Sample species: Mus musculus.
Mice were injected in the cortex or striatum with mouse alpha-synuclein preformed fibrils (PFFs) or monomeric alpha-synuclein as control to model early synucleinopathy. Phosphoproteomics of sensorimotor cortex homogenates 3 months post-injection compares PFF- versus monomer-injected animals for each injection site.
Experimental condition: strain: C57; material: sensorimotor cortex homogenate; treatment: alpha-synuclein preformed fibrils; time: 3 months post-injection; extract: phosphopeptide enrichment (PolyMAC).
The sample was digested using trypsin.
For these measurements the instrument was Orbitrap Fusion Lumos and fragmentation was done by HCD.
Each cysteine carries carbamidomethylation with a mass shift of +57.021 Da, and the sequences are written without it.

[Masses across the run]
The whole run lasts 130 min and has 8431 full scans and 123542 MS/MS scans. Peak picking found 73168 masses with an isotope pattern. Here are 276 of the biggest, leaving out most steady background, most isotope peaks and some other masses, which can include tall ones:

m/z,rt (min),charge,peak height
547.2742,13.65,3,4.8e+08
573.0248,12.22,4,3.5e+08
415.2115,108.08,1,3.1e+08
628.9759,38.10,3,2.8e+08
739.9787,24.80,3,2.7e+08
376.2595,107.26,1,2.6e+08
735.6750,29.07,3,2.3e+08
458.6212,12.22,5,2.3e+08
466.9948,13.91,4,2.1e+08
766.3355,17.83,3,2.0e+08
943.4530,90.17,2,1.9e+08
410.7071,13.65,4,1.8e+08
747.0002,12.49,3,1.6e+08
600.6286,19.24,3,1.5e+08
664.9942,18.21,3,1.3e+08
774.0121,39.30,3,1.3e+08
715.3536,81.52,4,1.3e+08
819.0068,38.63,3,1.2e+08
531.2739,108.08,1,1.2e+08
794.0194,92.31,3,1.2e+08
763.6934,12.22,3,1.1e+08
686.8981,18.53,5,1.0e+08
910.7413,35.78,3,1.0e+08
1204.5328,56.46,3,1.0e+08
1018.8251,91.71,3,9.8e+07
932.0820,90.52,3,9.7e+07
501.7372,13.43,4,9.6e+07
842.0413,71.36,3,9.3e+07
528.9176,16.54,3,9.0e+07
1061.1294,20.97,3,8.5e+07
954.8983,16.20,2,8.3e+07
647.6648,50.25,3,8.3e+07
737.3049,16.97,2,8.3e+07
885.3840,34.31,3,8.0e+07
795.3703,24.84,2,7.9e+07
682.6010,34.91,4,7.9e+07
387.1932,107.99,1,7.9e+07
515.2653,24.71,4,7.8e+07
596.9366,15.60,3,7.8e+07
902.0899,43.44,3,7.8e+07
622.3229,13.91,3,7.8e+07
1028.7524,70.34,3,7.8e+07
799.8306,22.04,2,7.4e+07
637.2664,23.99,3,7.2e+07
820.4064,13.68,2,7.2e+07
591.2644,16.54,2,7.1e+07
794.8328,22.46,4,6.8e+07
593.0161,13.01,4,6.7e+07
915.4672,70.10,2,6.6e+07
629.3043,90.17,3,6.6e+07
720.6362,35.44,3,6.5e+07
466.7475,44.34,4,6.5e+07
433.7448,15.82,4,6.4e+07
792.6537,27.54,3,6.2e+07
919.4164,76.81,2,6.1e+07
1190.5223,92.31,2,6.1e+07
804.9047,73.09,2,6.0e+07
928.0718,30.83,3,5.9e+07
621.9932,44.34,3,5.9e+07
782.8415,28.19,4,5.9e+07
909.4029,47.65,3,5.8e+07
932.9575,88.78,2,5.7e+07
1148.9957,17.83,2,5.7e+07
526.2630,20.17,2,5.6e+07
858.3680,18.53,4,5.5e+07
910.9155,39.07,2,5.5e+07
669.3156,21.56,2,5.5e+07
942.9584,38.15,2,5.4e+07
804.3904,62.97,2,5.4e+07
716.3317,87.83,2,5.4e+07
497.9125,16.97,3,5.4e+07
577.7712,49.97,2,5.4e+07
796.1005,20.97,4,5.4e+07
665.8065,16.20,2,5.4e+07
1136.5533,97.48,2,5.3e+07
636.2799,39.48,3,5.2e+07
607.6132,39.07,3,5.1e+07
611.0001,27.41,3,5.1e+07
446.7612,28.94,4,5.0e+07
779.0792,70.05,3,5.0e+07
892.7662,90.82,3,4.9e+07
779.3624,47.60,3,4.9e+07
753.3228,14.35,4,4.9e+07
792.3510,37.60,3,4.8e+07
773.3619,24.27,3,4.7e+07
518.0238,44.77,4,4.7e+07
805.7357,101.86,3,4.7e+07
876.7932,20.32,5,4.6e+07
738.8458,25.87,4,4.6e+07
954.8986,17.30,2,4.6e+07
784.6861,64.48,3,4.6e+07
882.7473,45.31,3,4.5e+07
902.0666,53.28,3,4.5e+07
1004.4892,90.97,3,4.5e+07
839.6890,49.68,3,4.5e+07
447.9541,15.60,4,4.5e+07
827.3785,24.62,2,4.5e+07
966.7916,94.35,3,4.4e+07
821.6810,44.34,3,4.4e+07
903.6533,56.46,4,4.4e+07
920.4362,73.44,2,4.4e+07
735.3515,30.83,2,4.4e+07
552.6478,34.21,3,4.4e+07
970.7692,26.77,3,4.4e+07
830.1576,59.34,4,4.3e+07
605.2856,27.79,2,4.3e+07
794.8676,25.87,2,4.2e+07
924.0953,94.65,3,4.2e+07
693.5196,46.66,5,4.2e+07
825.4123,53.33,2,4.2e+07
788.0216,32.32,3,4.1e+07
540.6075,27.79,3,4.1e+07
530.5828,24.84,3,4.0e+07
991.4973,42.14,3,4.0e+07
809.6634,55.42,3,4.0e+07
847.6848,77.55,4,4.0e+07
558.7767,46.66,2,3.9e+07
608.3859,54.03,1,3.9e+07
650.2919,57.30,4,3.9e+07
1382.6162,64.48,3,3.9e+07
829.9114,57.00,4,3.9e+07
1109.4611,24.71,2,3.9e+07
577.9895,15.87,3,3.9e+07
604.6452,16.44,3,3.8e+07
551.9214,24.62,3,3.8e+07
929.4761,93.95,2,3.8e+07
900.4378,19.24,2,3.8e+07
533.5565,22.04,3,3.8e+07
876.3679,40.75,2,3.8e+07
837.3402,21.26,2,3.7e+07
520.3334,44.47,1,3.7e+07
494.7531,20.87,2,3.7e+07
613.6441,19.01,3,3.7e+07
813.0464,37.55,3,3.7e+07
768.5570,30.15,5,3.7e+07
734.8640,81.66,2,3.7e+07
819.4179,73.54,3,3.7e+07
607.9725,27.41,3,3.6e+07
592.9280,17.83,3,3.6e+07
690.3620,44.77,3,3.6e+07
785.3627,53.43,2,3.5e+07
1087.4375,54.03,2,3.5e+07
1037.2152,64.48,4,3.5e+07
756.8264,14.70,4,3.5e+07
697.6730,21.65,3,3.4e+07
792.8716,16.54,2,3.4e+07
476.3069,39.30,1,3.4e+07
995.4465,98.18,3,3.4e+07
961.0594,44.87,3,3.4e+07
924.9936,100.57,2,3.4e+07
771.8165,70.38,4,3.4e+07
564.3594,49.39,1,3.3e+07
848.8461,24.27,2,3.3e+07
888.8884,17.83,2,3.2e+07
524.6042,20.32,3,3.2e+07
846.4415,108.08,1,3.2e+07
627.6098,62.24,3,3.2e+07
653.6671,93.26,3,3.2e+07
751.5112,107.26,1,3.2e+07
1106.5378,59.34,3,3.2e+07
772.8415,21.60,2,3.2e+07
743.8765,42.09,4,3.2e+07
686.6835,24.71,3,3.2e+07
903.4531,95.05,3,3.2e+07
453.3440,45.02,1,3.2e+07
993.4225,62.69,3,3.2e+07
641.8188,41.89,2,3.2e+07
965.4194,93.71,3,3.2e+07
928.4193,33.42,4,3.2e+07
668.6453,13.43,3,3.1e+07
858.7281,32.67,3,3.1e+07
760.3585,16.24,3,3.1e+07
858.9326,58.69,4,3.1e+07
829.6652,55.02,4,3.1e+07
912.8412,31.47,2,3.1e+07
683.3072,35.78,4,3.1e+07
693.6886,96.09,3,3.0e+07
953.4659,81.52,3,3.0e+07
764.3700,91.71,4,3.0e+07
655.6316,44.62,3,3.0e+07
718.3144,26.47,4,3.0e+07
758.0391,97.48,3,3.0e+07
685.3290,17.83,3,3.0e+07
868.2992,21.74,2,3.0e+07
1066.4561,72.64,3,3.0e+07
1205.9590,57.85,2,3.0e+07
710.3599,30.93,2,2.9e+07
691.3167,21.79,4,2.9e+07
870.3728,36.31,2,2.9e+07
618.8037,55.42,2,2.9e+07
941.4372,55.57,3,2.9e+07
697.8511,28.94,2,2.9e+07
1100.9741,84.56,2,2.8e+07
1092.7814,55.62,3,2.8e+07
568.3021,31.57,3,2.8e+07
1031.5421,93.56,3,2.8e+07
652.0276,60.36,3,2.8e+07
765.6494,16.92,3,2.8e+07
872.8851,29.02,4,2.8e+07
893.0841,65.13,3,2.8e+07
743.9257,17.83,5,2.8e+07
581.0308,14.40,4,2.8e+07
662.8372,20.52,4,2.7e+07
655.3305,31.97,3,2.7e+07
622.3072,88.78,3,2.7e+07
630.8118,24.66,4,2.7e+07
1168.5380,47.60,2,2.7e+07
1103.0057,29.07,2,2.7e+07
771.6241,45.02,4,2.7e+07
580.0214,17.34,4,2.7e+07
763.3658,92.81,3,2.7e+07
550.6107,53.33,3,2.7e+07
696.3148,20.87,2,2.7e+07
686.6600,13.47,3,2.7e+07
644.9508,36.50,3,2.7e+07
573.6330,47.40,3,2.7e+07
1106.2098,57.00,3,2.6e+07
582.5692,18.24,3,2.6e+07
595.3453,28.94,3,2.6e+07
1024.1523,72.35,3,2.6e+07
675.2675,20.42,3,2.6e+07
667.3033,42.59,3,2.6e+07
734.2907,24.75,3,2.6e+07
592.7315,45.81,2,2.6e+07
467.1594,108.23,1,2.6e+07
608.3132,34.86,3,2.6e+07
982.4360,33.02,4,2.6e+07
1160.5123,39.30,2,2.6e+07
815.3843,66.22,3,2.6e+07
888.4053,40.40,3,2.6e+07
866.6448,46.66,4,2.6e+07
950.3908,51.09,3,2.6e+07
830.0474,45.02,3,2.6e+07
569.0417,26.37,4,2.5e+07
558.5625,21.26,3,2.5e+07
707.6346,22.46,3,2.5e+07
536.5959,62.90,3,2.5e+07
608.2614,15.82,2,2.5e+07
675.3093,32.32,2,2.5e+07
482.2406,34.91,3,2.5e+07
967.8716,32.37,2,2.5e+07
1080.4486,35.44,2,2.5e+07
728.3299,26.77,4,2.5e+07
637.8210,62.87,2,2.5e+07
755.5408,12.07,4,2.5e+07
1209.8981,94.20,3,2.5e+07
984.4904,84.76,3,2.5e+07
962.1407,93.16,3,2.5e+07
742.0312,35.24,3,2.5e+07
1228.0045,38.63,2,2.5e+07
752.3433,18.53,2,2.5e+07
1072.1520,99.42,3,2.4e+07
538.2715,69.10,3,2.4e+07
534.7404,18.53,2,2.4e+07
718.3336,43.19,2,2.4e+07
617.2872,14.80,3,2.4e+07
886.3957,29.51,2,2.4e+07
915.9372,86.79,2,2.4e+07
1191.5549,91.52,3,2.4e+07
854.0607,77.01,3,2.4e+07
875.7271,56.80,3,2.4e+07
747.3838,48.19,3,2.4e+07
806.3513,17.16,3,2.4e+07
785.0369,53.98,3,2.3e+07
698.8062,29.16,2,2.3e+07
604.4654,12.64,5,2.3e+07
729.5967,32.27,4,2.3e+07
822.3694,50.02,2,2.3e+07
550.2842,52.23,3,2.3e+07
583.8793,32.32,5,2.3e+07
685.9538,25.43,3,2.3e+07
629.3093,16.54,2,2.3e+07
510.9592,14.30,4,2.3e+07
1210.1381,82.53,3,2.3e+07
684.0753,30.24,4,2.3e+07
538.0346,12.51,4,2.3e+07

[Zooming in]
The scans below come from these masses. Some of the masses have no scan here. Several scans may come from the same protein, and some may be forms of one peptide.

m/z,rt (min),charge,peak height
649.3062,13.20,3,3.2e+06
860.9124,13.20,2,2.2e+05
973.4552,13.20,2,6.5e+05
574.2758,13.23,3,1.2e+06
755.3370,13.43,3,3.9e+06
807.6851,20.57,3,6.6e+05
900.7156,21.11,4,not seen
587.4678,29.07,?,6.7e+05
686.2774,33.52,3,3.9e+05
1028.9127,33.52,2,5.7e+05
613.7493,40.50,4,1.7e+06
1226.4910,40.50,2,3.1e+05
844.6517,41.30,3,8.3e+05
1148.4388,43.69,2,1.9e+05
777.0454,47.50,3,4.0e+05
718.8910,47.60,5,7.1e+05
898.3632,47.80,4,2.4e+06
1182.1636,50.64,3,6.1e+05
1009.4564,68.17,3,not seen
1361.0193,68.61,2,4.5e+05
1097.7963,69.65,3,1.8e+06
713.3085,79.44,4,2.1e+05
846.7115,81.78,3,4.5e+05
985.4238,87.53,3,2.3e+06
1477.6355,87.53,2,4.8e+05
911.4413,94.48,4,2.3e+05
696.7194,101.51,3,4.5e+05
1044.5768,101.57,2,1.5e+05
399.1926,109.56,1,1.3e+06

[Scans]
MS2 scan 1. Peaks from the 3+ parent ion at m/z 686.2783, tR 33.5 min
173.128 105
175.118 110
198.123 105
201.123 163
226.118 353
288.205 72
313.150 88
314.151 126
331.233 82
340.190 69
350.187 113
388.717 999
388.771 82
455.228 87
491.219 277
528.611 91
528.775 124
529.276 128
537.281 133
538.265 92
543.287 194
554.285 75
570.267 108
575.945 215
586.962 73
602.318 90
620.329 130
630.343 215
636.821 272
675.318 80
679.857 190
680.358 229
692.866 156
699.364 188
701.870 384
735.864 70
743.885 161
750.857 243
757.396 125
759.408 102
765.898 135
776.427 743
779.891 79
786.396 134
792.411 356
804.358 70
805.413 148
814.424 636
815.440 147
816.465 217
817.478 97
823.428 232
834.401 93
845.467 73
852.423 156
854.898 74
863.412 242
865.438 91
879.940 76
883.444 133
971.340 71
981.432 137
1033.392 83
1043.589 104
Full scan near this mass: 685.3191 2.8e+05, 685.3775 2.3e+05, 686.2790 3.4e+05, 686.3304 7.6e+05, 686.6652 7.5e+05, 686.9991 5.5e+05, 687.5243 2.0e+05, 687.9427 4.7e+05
Candidate: KDSFS(+79.97)QESSPSS(+79.97)PSDLAK
Certainty: 30%
Other possibilities: KDS(+79.97)FSQESSPSS(+79.97)PSDLAK, 25%; KDSFSQESS(+79.97)PSS(+79.97)PSDLAK, 20%; KDSFSQES(+79.97)SPSS(+79.97)PSDLAK, 10%
These differ only in where the modification sits.
Peak identities (top candidate): 226.118 b2-H2O, 491.219 y9(2+), 630.343 y6, 699.364 y7-H3PO4, 201.123 y2-NH3, 981.432 y9, 786.396 y8-H3PO4, 883.444 y9-H3PO4, 350.187 y7-H3PO4(2+), 313.150 b3-H2O, 331.233 y3, 675.318 b6-H3PO4, 971.340 b8-H2O, 804.358 b7-H3PO4

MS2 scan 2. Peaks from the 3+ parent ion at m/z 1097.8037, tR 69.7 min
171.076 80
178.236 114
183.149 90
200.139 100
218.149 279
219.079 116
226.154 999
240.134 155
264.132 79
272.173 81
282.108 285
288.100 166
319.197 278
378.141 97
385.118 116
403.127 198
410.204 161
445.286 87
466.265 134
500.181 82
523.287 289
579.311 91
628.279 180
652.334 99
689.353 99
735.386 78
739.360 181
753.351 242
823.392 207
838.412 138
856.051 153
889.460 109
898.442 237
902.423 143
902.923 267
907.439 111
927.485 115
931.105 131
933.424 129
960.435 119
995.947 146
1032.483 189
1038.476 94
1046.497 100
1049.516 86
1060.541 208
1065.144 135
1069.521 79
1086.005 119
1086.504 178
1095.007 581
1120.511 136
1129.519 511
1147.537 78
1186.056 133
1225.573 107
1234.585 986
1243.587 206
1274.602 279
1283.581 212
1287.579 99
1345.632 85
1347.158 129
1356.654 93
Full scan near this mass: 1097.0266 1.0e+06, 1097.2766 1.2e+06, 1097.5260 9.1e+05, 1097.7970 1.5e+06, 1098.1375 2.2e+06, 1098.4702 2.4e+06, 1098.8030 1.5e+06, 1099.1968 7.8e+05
Candidate: SMS(+79.97)DPKPLS(+79.97)PTADESSRAPFQYSEGFTAK
Certainty: 90%
Other possibilities: S(+79.97)MSDPKPLS(+79.97)PTADESSRAPFQYSEGFTAK, 5%
These differ only in where the modification sits.
Peak identities (top candidate): 226.154 int PK, 1234.585 y23-H3PO4(2+), 1095.007 y20(2+), 1129.519 y21-H3PO4(2+), 523.287 y5, 1274.602 y11, 218.149 y2, 319.197 y3, 902.923 y16(2+), 1283.581 y23(2+), 403.127 b4-H3PO4, 739.360 y7, 628.279 b6-H3PO4, 1086.504 y20-NH3(2+), 288.100 b3-H3PO4, 902.423 y8, 838.412 y15(2+), 1065.144 precursor-H3PO4(3+), 466.265 y4, 1186.056 y22-H3PO4(2+), 1347.158 y25-H3PO4(2+), 1086.005 y20-H2O(2+), 960.435 y17(2+), 219.079 b2, 200.139 y2-H2O, 652.334 y6, 378.141 int PLS(+79.97), 1345.632 y12, 500.181 b5-H3PO4

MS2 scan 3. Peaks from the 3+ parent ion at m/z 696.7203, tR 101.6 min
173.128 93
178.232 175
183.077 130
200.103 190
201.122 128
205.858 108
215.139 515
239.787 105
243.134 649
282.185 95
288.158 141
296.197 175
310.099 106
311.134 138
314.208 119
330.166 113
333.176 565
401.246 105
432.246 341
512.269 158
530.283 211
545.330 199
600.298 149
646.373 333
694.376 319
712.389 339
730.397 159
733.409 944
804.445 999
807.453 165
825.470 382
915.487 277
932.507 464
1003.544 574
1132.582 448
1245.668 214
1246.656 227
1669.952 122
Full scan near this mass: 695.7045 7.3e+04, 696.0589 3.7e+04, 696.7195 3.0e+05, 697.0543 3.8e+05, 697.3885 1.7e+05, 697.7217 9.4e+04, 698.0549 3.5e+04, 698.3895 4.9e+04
Candidate: LESTVLSILEAQASTLVGEK
Certainty: 99%
Peak identities: 804.445 y8, 733.409 y7, 243.134 b2, 1003.544 y10, 333.176 y3, 215.139 a2, 932.507 y9, 1132.582 y11, 825.470 b8-H2O, 432.246 y4, 712.389 b7-H2O, 646.373 y6, 915.487 y9-NH3, 1245.668 y12, 530.283 b5, 545.330 y5, 200.103 int AQ, 296.197 int TVL-H2O, 730.397 b7, 512.269 b5-H2O, 288.158 int STV, 201.122 int TV, 314.208 int TVL, 330.166 b3, 173.128 int TV-CO

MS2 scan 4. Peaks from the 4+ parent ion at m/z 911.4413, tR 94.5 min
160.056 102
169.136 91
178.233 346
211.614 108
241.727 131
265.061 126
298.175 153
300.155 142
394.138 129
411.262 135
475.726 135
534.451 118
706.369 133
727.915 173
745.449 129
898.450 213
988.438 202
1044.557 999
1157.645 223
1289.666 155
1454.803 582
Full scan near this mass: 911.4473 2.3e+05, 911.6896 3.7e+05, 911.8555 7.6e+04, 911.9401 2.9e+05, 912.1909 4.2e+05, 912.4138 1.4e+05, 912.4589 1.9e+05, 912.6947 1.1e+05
Candidate: S(+79.97)PQGLSDTGYSSDGISGSLGEIPSLIPSDEKDLLK
Certainty: 35%
Other possibilities: SPQGLS(+79.97)DTGYSSDGISGSLGEIPSLIPSDEKDLLK, 5%
These differ only in where the modification sits.
Peak identities (top candidate): 1044.557 y9, 1454.803 y13, 1157.645 y10, 988.438 b10-H3PO4, 727.915 y13(2+), 298.175 int IPS, 300.155 int LGE, 411.262 int IPSL, 745.449 y6, 265.061 b2

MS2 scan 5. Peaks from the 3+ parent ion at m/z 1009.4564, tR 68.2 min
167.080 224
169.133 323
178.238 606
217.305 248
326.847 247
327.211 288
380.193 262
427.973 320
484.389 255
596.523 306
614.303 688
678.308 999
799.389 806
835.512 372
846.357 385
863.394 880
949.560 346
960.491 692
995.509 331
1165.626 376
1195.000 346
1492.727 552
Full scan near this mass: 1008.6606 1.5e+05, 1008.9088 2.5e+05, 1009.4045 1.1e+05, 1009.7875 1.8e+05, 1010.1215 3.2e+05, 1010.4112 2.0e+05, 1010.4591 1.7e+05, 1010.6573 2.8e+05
Candidate: GRIPIVAQNSEEES(+79.97)PLS(+79.97)PVGQPMGM(+15.99)AR
Certainty: 45%
Other possibilities: GRIPIVAQNSEEES(+79.97)PLS(+79.97)PVGQPM(+15.99)GMAR, 40%
These differ only in where the modification sits.
Peak identities (top candidate): 678.308 y6, 863.394 y8, 799.389 y8-CH4SO, 614.303 y6-CH4SO, 1492.727 b14-H3PO4, 846.357 y8-NH3, 1165.626 b11, 835.512 b8, 949.560 b9, 995.509 y10-CH4SO, 327.211 b3

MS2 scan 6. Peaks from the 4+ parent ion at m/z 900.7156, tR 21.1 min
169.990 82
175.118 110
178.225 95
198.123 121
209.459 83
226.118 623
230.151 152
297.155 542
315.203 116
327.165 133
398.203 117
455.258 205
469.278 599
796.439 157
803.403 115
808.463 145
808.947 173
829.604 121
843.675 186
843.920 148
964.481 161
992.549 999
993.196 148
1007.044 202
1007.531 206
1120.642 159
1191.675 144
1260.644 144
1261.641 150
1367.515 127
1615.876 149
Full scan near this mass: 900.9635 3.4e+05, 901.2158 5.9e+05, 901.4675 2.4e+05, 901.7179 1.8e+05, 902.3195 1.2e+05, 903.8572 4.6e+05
Candidate: TKPQAPGTAKPSQQS(+79.97)PAQTPAQQAKPVAQQPGPAK
Certainty: 65%
Other possibilities: TKPQAPGTAKPS(+79.97)QQSPAQTPAQQAKPVAQQPGPAK, 15%; TKPQAPGT(+79.97)AKPSQQSPAQTPAQQAKPVAQQPGPAK, 5%
These differ only in where the modification sits.
Peak identities (top candidate): 992.549 y10, 226.118 int PQ, 469.278 y5, 297.155 int PQA, 455.258 b4, 1007.044 y20(2+), 1120.642 y11, 796.439 y8, 230.151 b2, 1261.641 y25-H3PO4(2+), 1615.876 y16, 808.463 y16(2+), 1191.675 y12, 327.165 int QTP, 198.123 int PQ-CO, 398.203 int PAQT, 315.203 y3

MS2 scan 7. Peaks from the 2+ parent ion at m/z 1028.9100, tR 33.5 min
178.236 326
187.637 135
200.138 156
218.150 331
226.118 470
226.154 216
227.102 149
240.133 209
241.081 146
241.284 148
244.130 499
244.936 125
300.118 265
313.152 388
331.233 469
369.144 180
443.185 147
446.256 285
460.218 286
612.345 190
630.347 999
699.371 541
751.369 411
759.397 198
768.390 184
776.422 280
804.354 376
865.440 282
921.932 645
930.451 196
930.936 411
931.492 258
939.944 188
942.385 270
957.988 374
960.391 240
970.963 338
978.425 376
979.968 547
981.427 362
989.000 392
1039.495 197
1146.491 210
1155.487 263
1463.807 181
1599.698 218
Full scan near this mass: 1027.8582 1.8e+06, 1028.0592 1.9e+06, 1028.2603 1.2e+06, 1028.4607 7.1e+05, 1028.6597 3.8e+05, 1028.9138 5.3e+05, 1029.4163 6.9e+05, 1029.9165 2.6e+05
Candidate: KDS(+79.97)FSQESSPSS(+79.97)PSDLAK
Certainty: 55%
Other possibilities: KDSFS(+79.97)QESSPSS(+79.97)PSDLAK, 25%; KDSFSQESS(+79.97)PSS(+79.97)PSDLAK, 5%
These differ only in where the modification sits.
Peak identities (top candidate): 630.347 y6, 699.371 y7-H3PO4, 244.130 b2, 226.118 b2-H2O, 331.233 y3, 313.152 b3-H3PO4, 804.354 b7-H3PO4, 978.425 b9-H3PO4, 981.427 y9, 218.150 y2, 460.218 b4-H3PO4, 446.256 y4, 300.118 int PSD, 1155.487 y11, 612.345 y6-H2O, 200.138 y2-H2O, 227.102 b2-NH3

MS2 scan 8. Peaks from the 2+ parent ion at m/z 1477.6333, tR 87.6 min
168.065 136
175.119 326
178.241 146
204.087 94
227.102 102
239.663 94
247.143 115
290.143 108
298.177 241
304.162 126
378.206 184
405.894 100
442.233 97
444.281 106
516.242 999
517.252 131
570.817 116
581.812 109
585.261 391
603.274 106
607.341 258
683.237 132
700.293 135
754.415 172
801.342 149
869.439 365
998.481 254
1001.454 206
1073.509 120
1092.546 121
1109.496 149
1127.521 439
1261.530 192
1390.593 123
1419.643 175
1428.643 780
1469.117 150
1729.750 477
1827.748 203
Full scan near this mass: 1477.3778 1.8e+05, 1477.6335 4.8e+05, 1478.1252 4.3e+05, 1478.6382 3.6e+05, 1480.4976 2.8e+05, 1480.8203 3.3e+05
Candidate: KTTLYFDEEPELEMESLTDS(+79.97)PEDR
Certainty: 99%
Peak identities: 516.242 y4, 1428.643 precursor-H3PO4(2+), 1729.750 y15-H3PO4, 1127.521 b9, 585.261 y5-H3PO4, 869.439 b7, 175.119 y1, 607.341 b5, 998.481 b8, 1001.454 y9-H3PO4, 1827.748 y15, 1261.530 y11-H3PO4, 754.415 b6, 1469.117 precursor-NH3(2+), 1109.496 b9-H2O, 801.342 y7-H3PO4, 700.293 y6-H3PO4, 683.237 y5, 1390.593 b23(2+), 290.143 y2, 444.281 b4, 227.102 int EP

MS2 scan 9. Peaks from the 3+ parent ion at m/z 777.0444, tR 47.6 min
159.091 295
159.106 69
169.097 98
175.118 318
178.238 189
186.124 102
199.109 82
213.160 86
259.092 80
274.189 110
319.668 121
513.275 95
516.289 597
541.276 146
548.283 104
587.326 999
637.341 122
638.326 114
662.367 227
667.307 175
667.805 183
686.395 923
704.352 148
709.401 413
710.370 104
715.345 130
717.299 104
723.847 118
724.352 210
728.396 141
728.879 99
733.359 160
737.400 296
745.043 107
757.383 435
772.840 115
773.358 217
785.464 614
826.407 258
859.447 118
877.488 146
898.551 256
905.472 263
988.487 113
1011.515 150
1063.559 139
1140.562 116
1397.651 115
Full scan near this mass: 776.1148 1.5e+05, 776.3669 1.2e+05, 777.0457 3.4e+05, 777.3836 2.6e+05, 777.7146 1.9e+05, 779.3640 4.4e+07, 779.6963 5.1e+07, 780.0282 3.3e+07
Candidate: FRETKS(+79.97)QESEELVVAGGGGLR
Certainty: 70%
Other possibilities: FRETKSQES(+79.97)EELVVAGGGGLR, 10%; FRET(+79.97)KSQESEELVVAGGGGLR, 5%
These differ only in where the modification sits.
Peak identities (top candidate): 587.326 y7, 686.395 y8, 785.464 y9, 516.289 y6, 175.118 y1, 898.551 y10, 662.367 b5, 667.805 b11-H3PO4(2+) isotope, 667.307 b11-H3PO4(2+), 723.847 b12-H3PO4(2+), 859.447 b7-H3PO4, 772.840 b12(2+), 988.487 b8-H3PO4, 213.160 int LV, 259.092 int EE

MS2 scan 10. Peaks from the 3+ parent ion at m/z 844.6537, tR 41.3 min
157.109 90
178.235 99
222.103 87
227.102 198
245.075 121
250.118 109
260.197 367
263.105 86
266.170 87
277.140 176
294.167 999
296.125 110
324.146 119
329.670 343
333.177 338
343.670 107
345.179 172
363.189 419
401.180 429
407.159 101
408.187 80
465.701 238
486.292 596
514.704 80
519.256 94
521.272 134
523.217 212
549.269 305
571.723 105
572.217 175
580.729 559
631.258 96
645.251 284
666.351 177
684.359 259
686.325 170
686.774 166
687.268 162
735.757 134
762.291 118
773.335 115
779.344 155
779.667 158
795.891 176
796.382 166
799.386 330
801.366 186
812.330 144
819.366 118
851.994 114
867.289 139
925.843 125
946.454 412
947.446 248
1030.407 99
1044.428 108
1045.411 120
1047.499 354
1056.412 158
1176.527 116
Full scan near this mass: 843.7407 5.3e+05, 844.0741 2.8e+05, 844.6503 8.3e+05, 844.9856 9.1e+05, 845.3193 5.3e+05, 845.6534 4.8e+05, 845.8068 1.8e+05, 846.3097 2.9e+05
Candidate: RHS(+79.97)WHDEDDETFDES(+79.97)PELK
Certainty: 99%
Peak identities: 294.167 b2, 486.292 y4, 580.729 b9-H3PO4(2+), 401.180 b6-H3PO4(2+), 363.189 b3-H3PO4, 946.454 y8-H3PO4, 260.197 y2, 1047.499 y9-H3PO4, 799.386 y7-H3PO4, 549.269 b4-H3PO4, 645.251 b10-H3PO4(2+), 684.359 y6-H3PO4, 465.701 b7-H3PO4(2+), 523.217 b8-H3PO4(2+), 227.102 int PE, 801.366 b6-H3PO4, 277.140 b2-NH3, 686.325 b5-H3PO4, 686.774 y11-NH3(2+), 867.289 b13-NH3(2+), 735.757 b11-H2O(2+), 245.075 int DE, 1045.411 b8-H3PO4, 324.146 int WH, 1176.527 y10-H3PO4, 1044.428 y8, 343.670 b5-H3PO4(2+), 266.170 a2, 263.105 int FD

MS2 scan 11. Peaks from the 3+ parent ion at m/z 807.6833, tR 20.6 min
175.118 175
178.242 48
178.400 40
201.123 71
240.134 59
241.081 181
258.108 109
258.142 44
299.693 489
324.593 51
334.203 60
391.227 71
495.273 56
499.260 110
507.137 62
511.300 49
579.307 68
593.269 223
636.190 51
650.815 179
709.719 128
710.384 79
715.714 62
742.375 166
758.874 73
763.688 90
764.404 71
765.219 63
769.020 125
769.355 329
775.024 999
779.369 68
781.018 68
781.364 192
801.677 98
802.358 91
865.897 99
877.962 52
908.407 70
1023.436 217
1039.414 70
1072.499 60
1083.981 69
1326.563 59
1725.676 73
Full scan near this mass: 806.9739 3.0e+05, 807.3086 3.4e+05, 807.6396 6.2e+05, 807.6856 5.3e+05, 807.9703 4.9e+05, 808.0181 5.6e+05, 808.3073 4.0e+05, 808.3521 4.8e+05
Candidate: RASYDSVEDSSESENS(+79.97)PVARR
Certainty: 98%
Peak identities: 775.024 precursor-H3PO4(3+), 299.693 y5(2+), 593.269 b5, 1023.436 b9, 650.815 y12-H3PO4(2+), 175.118 y1, 499.260 y9-H3PO4(2+), 865.897 y16-H3PO4(2+), 801.677 precursor-H2O(3+), 1725.676 b16-H3PO4, 391.227 y7-H3PO4(2+), 908.407 b8, 1083.981 y20-H3PO4(2+), 779.369 b7, 334.203 y6-H3PO4(2+), 1326.563 b12

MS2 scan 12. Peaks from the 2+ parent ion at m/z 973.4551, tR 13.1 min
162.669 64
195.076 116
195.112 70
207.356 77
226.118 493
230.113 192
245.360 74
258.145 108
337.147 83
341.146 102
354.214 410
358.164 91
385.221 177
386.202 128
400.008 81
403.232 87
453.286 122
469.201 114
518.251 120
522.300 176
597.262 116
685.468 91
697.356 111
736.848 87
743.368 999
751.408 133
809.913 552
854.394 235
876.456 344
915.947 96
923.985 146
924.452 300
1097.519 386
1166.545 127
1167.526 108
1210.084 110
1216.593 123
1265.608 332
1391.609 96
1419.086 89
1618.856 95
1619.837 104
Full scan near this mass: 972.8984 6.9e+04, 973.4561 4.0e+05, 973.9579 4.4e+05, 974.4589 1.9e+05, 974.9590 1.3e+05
Candidate: TQPQKVS(+79.97)PEQPQDQQK
Certainty: 99%
Peak identities: 743.368 y6, 809.913 y14-H3PO4(2+), 226.118 int QP, 354.214 int PQK, 1097.519 y9, 1265.608 y11-H3PO4, 924.452 precursor-H3PO4(2+), 854.394 y7-NH3, 230.113 b2, 385.221 y3-H2O, 751.408 b7-H3PO4, 386.202 y3-NH3, 1166.545 y10-H3PO4, 518.251 y4, 597.262 int PQDQQ, 469.201 int QPQD, 697.356 y12-H3PO4(2+), 258.145 y2-NH3, 341.146 int PQD, 403.232 y3

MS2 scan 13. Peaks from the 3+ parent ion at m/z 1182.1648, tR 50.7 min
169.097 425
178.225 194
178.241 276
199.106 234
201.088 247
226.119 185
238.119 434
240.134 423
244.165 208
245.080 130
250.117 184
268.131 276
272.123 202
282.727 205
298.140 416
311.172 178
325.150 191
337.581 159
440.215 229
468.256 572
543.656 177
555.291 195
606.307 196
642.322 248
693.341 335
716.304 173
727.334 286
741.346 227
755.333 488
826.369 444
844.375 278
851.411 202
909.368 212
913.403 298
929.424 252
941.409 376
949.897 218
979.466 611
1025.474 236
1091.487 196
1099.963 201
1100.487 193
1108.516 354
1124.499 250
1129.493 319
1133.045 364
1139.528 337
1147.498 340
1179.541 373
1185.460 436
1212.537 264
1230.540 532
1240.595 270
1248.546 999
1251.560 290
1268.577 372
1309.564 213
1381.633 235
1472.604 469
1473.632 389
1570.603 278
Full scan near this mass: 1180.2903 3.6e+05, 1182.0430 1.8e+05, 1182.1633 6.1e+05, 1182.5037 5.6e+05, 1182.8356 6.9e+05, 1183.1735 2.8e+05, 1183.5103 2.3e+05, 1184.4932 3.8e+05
Candidate: GEGSSSLHASSFTPGTSPTSVSSLDEDS(+79.97)DSSPSHK
Certainty: 70%
Other possibilities: GEGSSSLHASSFTPGTSPTSVSS(+79.97)LDEDSDSSPSHK, 10%
These differ only in where the modification sits.
Peak identities (top candidate): 1248.546 b13, 468.256 y4, 1230.540 b13-H2O, 755.333 b8, 1472.604 y14-H3PO4, 826.369 b9, 1185.460 y11-H3PO4, 941.409 y9-H3PO4, 1147.498 b12, 1129.493 b12-H2O, 913.403 b10, 727.334 a8, 1570.603 y14, 844.375 b18(2+), 929.424 b20-H2O(2+), 642.322 y6, 440.215 int PGTSP, 272.123 int SSP, 555.291 y5, 226.119 y4-NH3(2+)

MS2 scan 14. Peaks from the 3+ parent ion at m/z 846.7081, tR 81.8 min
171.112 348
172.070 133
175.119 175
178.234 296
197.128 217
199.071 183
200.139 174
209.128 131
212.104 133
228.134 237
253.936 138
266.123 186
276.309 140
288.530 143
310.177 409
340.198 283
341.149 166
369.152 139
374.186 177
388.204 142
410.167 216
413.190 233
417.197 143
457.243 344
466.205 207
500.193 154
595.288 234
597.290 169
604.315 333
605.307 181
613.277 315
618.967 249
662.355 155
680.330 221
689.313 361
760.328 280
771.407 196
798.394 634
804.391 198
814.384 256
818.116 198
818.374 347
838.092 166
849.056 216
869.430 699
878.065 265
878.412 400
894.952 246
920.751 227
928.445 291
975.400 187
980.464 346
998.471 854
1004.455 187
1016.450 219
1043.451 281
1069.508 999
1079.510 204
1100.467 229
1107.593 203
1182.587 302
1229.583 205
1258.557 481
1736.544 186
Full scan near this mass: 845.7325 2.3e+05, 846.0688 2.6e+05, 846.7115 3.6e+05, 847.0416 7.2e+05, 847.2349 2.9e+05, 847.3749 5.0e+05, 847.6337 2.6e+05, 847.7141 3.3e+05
Candidate: GIGGMKPS(+79.97)MSDTNLAEAGHFFYK
Certainty: 45%
Other possibilities: GIGGMKPSMS(+79.97)DTNLAEAGHFFYK, 45%; GIGGMKPSMSDT(+79.97)NLAEAGHFFYK, 10%
These differ only in where the modification sits.
Peak identities (top candidate): 1069.508 y9, 998.471 y8, 869.430 y7, 798.394 y6, 1258.557 b13-H3PO4, 310.177 y2, 171.112 b2, 980.464 y8-H2O, 457.243 y3, 604.315 y4, 1182.587 y10, 928.445 b10-H3PO4, 228.134 b3, 413.190 int AGHF, 266.123 int AGH, 374.186 int GGMK, 200.139 a3

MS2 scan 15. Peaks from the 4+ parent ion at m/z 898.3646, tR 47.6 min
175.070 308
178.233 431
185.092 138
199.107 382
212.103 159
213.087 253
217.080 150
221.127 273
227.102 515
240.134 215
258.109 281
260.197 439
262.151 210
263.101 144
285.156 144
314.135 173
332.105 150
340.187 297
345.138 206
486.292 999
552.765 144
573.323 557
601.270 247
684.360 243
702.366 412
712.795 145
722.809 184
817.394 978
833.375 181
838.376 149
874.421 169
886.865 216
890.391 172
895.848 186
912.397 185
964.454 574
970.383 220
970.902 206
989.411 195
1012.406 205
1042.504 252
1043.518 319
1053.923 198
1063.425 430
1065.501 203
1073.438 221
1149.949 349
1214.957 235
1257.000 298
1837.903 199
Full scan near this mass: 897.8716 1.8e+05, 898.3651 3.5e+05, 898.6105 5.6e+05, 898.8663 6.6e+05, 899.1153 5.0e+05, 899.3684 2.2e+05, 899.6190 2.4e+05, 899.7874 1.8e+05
Candidate: SSTSFDDDAGRRHS(+79.97)WHDEDDETFDESPELK
Certainty: 35%
Other possibilities: SSTS(+79.97)FDDDAGRRHSWHDEDDETFDESPELK, 25%; SST(+79.97)SFDDDAGRRHSWHDEDDETFDESPELK, 20%; S(+79.97)STSFDDDAGRRHSWHDEDDETFDESPELK, 5%
These differ only in where the modification sits.
Peak identities (top candidate): 486.292 y4, 817.394 y7, 964.454 y8, 573.323 y5, 227.102 int PE, 260.197 y2, 702.366 y6, 199.107 int PE-CO, 1149.949 b20-H3PO4(2+), 175.070 b2, 340.187 int PEL, 258.109 b3-H2O, 684.360 y6-H2O, 345.138 b4-H2O, 1065.501 y9, 989.411 y24(3+), 314.135 int ESP, 217.080 int ES, 332.105 int DES, 712.795 y12(2+), 263.101 int FD, 185.092 int SP

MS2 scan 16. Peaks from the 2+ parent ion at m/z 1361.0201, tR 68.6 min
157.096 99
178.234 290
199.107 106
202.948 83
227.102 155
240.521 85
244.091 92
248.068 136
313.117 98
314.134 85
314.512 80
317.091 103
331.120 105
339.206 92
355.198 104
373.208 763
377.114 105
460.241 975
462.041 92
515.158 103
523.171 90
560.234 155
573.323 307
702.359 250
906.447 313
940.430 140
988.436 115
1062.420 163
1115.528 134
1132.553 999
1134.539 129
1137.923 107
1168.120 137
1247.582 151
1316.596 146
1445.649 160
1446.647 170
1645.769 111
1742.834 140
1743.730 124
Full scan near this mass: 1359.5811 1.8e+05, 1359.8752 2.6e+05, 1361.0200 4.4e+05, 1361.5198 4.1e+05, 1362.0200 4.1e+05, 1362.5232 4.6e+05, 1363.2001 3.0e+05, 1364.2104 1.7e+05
Candidate: SSCSEYS(+79.97)PSIES(+79.97)DPEGFEISPEK
Certainty: 30%
Other possibilities: SSCS(+79.97)EYSPSIES(+79.97)DPEGFEISPEK, 20%; SS(+79.97)CSEYSPSIES(+79.97)DPEGFEISPEK, 20%; SSCSEY(+79.97)SPSIES(+79.97)DPEGFEISPEK, 10%
These differ only in where the modification sits.
Peak identities (top candidate): 1132.553 y10, 460.241 y4, 373.208 y3, 906.447 y8, 573.323 y5, 702.359 y6, 1446.647 y13-H3PO4 isotope, 1445.649 y13-H3PO4, 227.102 int PE, 560.234 int PEGFE, 1247.582 y11, 1316.596 y12-H3PO4, 1742.834 y16-H3PO4, 248.068 int SC, 1115.528 y10-NH3, 1743.730 y15, 1645.769 y15-H3PO4, 199.107 int PE-CO, 377.114 int CSE, 355.198 y3-H2O, 317.091 b3-H2O, 314.134 int SPE

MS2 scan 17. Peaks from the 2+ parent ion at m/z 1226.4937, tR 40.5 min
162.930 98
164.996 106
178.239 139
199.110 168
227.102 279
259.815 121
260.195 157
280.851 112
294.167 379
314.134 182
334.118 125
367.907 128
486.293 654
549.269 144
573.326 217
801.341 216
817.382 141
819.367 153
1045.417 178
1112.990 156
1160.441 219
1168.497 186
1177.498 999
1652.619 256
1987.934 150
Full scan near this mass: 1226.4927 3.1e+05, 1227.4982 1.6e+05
Against scan 10, this peptide measures about 79.97 Da lighter. The peaks in common include scan 10's b2, y2 and y4.
Candidate: RHS(+79.97)WHDEDDETFDESPELK
Certainty: 98%
Peak identities: 1177.498 precursor-H3PO4(2+), 486.293 y4, 294.167 b2, 227.102 int PE, 1652.619 b13-H3PO4, 1160.441 b9-H3PO4, 573.326 y5, 801.341 b6-H3PO4, 314.134 int ESP, 1045.417 b8-H3PO4, 260.195 y2, 549.269 b4-H3PO4, 817.382 y7

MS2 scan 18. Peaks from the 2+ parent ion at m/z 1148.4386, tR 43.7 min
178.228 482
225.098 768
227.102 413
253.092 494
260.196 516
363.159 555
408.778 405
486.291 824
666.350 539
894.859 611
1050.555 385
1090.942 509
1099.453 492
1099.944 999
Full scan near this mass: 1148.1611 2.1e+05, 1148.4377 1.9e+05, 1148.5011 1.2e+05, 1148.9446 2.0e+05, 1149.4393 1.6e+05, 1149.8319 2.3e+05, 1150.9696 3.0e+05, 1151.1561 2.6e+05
Candidate: HSWHDEDDETFDES(+79.97)PELK
Certainty: 55%
Peak identities: 486.291 y4, 225.098 b2, 260.196 y2, 1099.453 precursor-H3PO4(2+)

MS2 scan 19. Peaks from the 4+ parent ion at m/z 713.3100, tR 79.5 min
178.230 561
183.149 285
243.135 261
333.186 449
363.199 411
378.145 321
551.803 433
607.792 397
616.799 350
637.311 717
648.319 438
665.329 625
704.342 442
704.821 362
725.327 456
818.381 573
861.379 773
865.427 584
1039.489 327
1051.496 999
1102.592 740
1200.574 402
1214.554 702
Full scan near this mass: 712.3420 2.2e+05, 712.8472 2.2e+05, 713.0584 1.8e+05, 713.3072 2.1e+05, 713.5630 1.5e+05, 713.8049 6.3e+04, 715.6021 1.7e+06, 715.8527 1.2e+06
Candidate: SSMASS(+79.97)PISSISADSFYADIDHHTSR picked at isotope +1
Certainty: 25%
Other possibilities: SS(+79.97)MASSPISSISADSFYADIDHHTSR picked at isotope +1, 10%; S(+79.97)SMASSPISSISADSFYADIDHHTSR picked at isotope +1, 10%; SSMAS(+79.97)SPISSISADSFYADIDHHTSR picked at isotope +1, 5%
These differ only in where the modification sits.
Peak identities (top candidate): 1051.496 y9, 861.379 y15(2+), 637.311 y5, 1214.554 y10, 865.427 y7, 363.199 y3, 378.145 int S(+79.97)PI

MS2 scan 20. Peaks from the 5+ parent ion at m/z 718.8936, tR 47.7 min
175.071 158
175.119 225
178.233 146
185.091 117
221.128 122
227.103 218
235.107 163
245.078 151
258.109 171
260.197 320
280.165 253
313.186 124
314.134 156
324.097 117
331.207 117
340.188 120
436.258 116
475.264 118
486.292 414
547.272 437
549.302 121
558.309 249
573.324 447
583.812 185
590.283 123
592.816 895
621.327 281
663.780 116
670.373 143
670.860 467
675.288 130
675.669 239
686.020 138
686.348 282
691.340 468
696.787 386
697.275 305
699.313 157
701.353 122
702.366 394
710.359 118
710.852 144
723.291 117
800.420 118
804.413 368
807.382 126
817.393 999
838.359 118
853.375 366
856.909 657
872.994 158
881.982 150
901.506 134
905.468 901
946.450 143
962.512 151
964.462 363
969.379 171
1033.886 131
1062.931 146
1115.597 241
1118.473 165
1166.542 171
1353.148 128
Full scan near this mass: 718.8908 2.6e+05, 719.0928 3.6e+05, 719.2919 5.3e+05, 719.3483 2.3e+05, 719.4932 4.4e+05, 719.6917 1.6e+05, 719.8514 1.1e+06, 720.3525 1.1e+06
Candidate: SSTSFDDDAGRRHS(+79.97)WHDEDDETFDESPELK
Certainty: 15%
Other possibilities: SSTS(+79.97)FDDDAGRRHSWHDEDDETFDESPELK, 15%; SST(+79.97)SFDDDAGRRHSWHDEDDETFDESPELK, 10%; SSTSFDDDAGRRHSWHDEDDET(+79.97)FDESPELK, 5%
These differ only in where the modification sits.
Peak identities (top candidate): 817.393 y7, 573.324 y5, 486.292 y4, 702.366 y6, 964.462 y8, 260.197 y2, 258.109 b3-H2O, 175.071 b2, 314.134 int ESP, 946.450 y8-H2O, 340.188 int PEL

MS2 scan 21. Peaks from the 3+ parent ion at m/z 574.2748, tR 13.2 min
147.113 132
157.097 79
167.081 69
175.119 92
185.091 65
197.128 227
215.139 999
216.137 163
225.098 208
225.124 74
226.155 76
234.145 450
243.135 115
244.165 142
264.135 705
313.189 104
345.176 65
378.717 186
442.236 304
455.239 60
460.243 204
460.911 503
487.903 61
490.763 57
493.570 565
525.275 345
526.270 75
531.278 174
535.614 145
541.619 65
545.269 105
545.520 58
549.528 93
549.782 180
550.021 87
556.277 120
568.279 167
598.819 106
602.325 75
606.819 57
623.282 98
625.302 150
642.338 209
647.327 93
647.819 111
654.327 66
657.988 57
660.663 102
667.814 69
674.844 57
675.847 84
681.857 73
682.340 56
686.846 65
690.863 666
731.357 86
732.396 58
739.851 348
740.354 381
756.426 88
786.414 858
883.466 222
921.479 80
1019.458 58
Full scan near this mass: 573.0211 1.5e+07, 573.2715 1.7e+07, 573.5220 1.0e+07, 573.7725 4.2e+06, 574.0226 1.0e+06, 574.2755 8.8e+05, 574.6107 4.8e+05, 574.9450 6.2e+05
Candidate: ELPSKQDS(+79.97)PKAPESK
Certainty: 95%
Peak identities: 215.139 a2, 690.863 y13-H3PO4(2+), 493.570 y13(3+), 234.145 y2, 740.354 y13(2+) isotope, 739.851 y13(2+), 442.236 y4-H2O, 460.243 y4, 378.717 y7(2+), 531.278 y5, 568.279 precursor-H2O(3+), 216.137 y2-H2O, 147.113 y1, 556.277 int PSKQD, 243.135 b2, 598.819 y11-H3PO4(2+), 313.189 int PSK, 756.426 y7, 225.124 b2-H2O, 541.619 precursor-H3PO4(3+), 345.176 y3-H2O

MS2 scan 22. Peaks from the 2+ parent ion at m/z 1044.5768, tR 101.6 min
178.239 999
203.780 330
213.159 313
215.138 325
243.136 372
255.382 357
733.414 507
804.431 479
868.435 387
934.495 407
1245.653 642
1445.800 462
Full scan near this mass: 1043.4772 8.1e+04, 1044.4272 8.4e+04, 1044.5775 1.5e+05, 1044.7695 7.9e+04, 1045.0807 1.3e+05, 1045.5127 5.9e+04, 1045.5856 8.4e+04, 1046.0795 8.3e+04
The same neutral mass as scan 3, at another charge and at about the same time. Recurring here: scan 3's b2, y7 and y12.
Candidate: LESTVLSILEAQASTLVGEK
Certainty: 90%
Peak identities: 1245.653 y12, 733.414 y7, 1445.800 y14, 243.136 b2, 215.138 a2, 213.159 int VL

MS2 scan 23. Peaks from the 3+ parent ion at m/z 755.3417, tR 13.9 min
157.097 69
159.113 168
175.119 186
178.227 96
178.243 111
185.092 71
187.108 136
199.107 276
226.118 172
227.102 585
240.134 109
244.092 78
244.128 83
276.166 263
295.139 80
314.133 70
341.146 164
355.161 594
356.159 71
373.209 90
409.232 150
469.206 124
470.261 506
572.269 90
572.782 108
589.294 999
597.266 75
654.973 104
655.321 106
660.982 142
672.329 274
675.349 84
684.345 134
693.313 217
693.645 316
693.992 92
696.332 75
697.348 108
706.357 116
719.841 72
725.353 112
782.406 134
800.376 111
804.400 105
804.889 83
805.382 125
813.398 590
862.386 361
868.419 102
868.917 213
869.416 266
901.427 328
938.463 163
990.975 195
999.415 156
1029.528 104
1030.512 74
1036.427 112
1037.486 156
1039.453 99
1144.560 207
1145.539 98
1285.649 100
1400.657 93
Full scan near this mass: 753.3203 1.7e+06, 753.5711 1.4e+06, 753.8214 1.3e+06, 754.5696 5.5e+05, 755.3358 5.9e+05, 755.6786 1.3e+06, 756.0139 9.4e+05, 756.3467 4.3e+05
Candidate: VSPEQPQDQQKTQT(+79.97)PSETR
Certainty: 98%
Peak identities: 589.294 y5, 355.161 int PEQ, 813.398 y14-H3PO4(2+), 862.386 y14(2+), 693.645 y17(3+) isotope, 672.329 y6-H3PO4, 276.166 y2, 693.313 y17(3+), 175.119 y1, 159.113 a2, 341.146 int PQD, 999.415 y8, 187.108 b2, 469.206 int QPQD, 725.353 int PQDQQK, 1029.528 y9-H3PO4, 1285.649 y11-H3PO4, 572.269 y5-NH3, 597.266 int PQDQQ, 314.133 int SPE

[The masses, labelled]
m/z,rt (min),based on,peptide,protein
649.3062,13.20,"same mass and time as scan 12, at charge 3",TQPQKVS(+79.97)PEQPQDQQK,Pclo
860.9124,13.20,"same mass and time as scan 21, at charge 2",ELPSKQDS(+79.97)PKAPESK,Pclo
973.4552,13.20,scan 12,TQPQKVS(+79.97)PEQPQDQQK,Pclo
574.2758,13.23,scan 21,ELPSKQDS(+79.97)PKAPESK,Pclo
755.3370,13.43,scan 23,VSPEQPQDQQKTQT(+79.97)PSETR,Pclo
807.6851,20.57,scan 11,RASYDSVEDSSESENS(+79.97)PVARR,Pclo
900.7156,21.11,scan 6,TKPQAPGTAKPSQQS(+79.97)PAQTPAQQAKPVAQQPGPAK (site uncertain),Pclo
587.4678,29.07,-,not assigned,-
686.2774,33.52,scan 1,KDSFS(+79.97)QESSPSS(+79.97)PSDLAK (site uncertain),Pclo
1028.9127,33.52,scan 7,KDS(+79.97)FSQESSPSS(+79.97)PSDLAK (site uncertain),Pclo
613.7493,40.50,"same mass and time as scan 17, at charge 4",RHS(+79.97)WHDEDDETFDESPELK,Pclo
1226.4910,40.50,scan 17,RHS(+79.97)WHDEDDETFDESPELK,Pclo
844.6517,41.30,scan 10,RHS(+79.97)WHDEDDETFDES(+79.97)PELK,Pclo
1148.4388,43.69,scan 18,HSWHDEDDETFDES(+79.97)PELK (uncertain),"Pclo, if the peptide is right"
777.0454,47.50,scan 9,FRETKS(+79.97)QESEELVVAGGGGLR (site uncertain),Pclo
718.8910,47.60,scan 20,SSTSFDDDAGRRHS(+79.97)WHDEDDETFDESPELK (only a guess),"Pclo, if the peptide is right"
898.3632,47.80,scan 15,SSTSFDDDAGRRHS(+79.97)WHDEDDETFDESPELK (site uncertain),Pclo
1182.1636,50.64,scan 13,GEGSSSLHASSFTPGTSPTSVSSLDEDS(+79.97)DSSPSHK (uncertain),"Pclo, if the peptide is right"
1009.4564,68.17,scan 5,GRIPIVAQNSEEES(+79.97)PLS(+79.97)PVGQPMGM(+15.99)AR (site uncertain),Pclo
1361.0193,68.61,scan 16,SSCSEYS(+79.97)PSIES(+79.97)DPEGFEISPEK (only a guess),"Pclo, if the peptide is right"
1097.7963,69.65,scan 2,SMS(+79.97)DPKPLS(+79.97)PTADESSRAPFQYSEGFTAK (site uncertain),Pclo
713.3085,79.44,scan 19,SSMASS(+79.97)PISSISADSFYADIDHHTSR picked at isotope +1 (only a guess),"Pclo, if the peptide is right"
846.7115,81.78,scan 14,GIGGMKPS(+79.97)MSDTNLAEAGHFFYK (site uncertain),Pclo
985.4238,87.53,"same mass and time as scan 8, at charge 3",KTTLYFDEEPELEMESLTDS(+79.97)PEDR,Pclo
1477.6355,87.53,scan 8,KTTLYFDEEPELEMESLTDS(+79.97)PEDR,Pclo
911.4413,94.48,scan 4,S(+79.97)PQGLSDTGYSSDGISGSLGEIPSLIPSDEKDLLK (only a guess),"Pclo, if the peptide is right"
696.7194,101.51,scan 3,LESTVLSILEAQASTLVGEK,Pclo
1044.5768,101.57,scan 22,LESTVLSILEAQASTLVGEK,Pclo
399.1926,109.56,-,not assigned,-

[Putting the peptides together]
- Scans 1, 2, 3, 5, 6, 7, 8, 9, 10, 11, 12, 14, 15, 17, 21, 22 and 23: 14 peptides of Protein piccolo (Pclo, Q9QYX7). These scans cover residues 244-278, 629-643, 1330-1367, 1372-1395, 1442-1462, 1550-1600, 1623-1646, 2915-2937, 3608-3636 and 4277-4303 of its 5068 residues. Scans 4, 13, 16, 18, 19 and 20 may belong here too.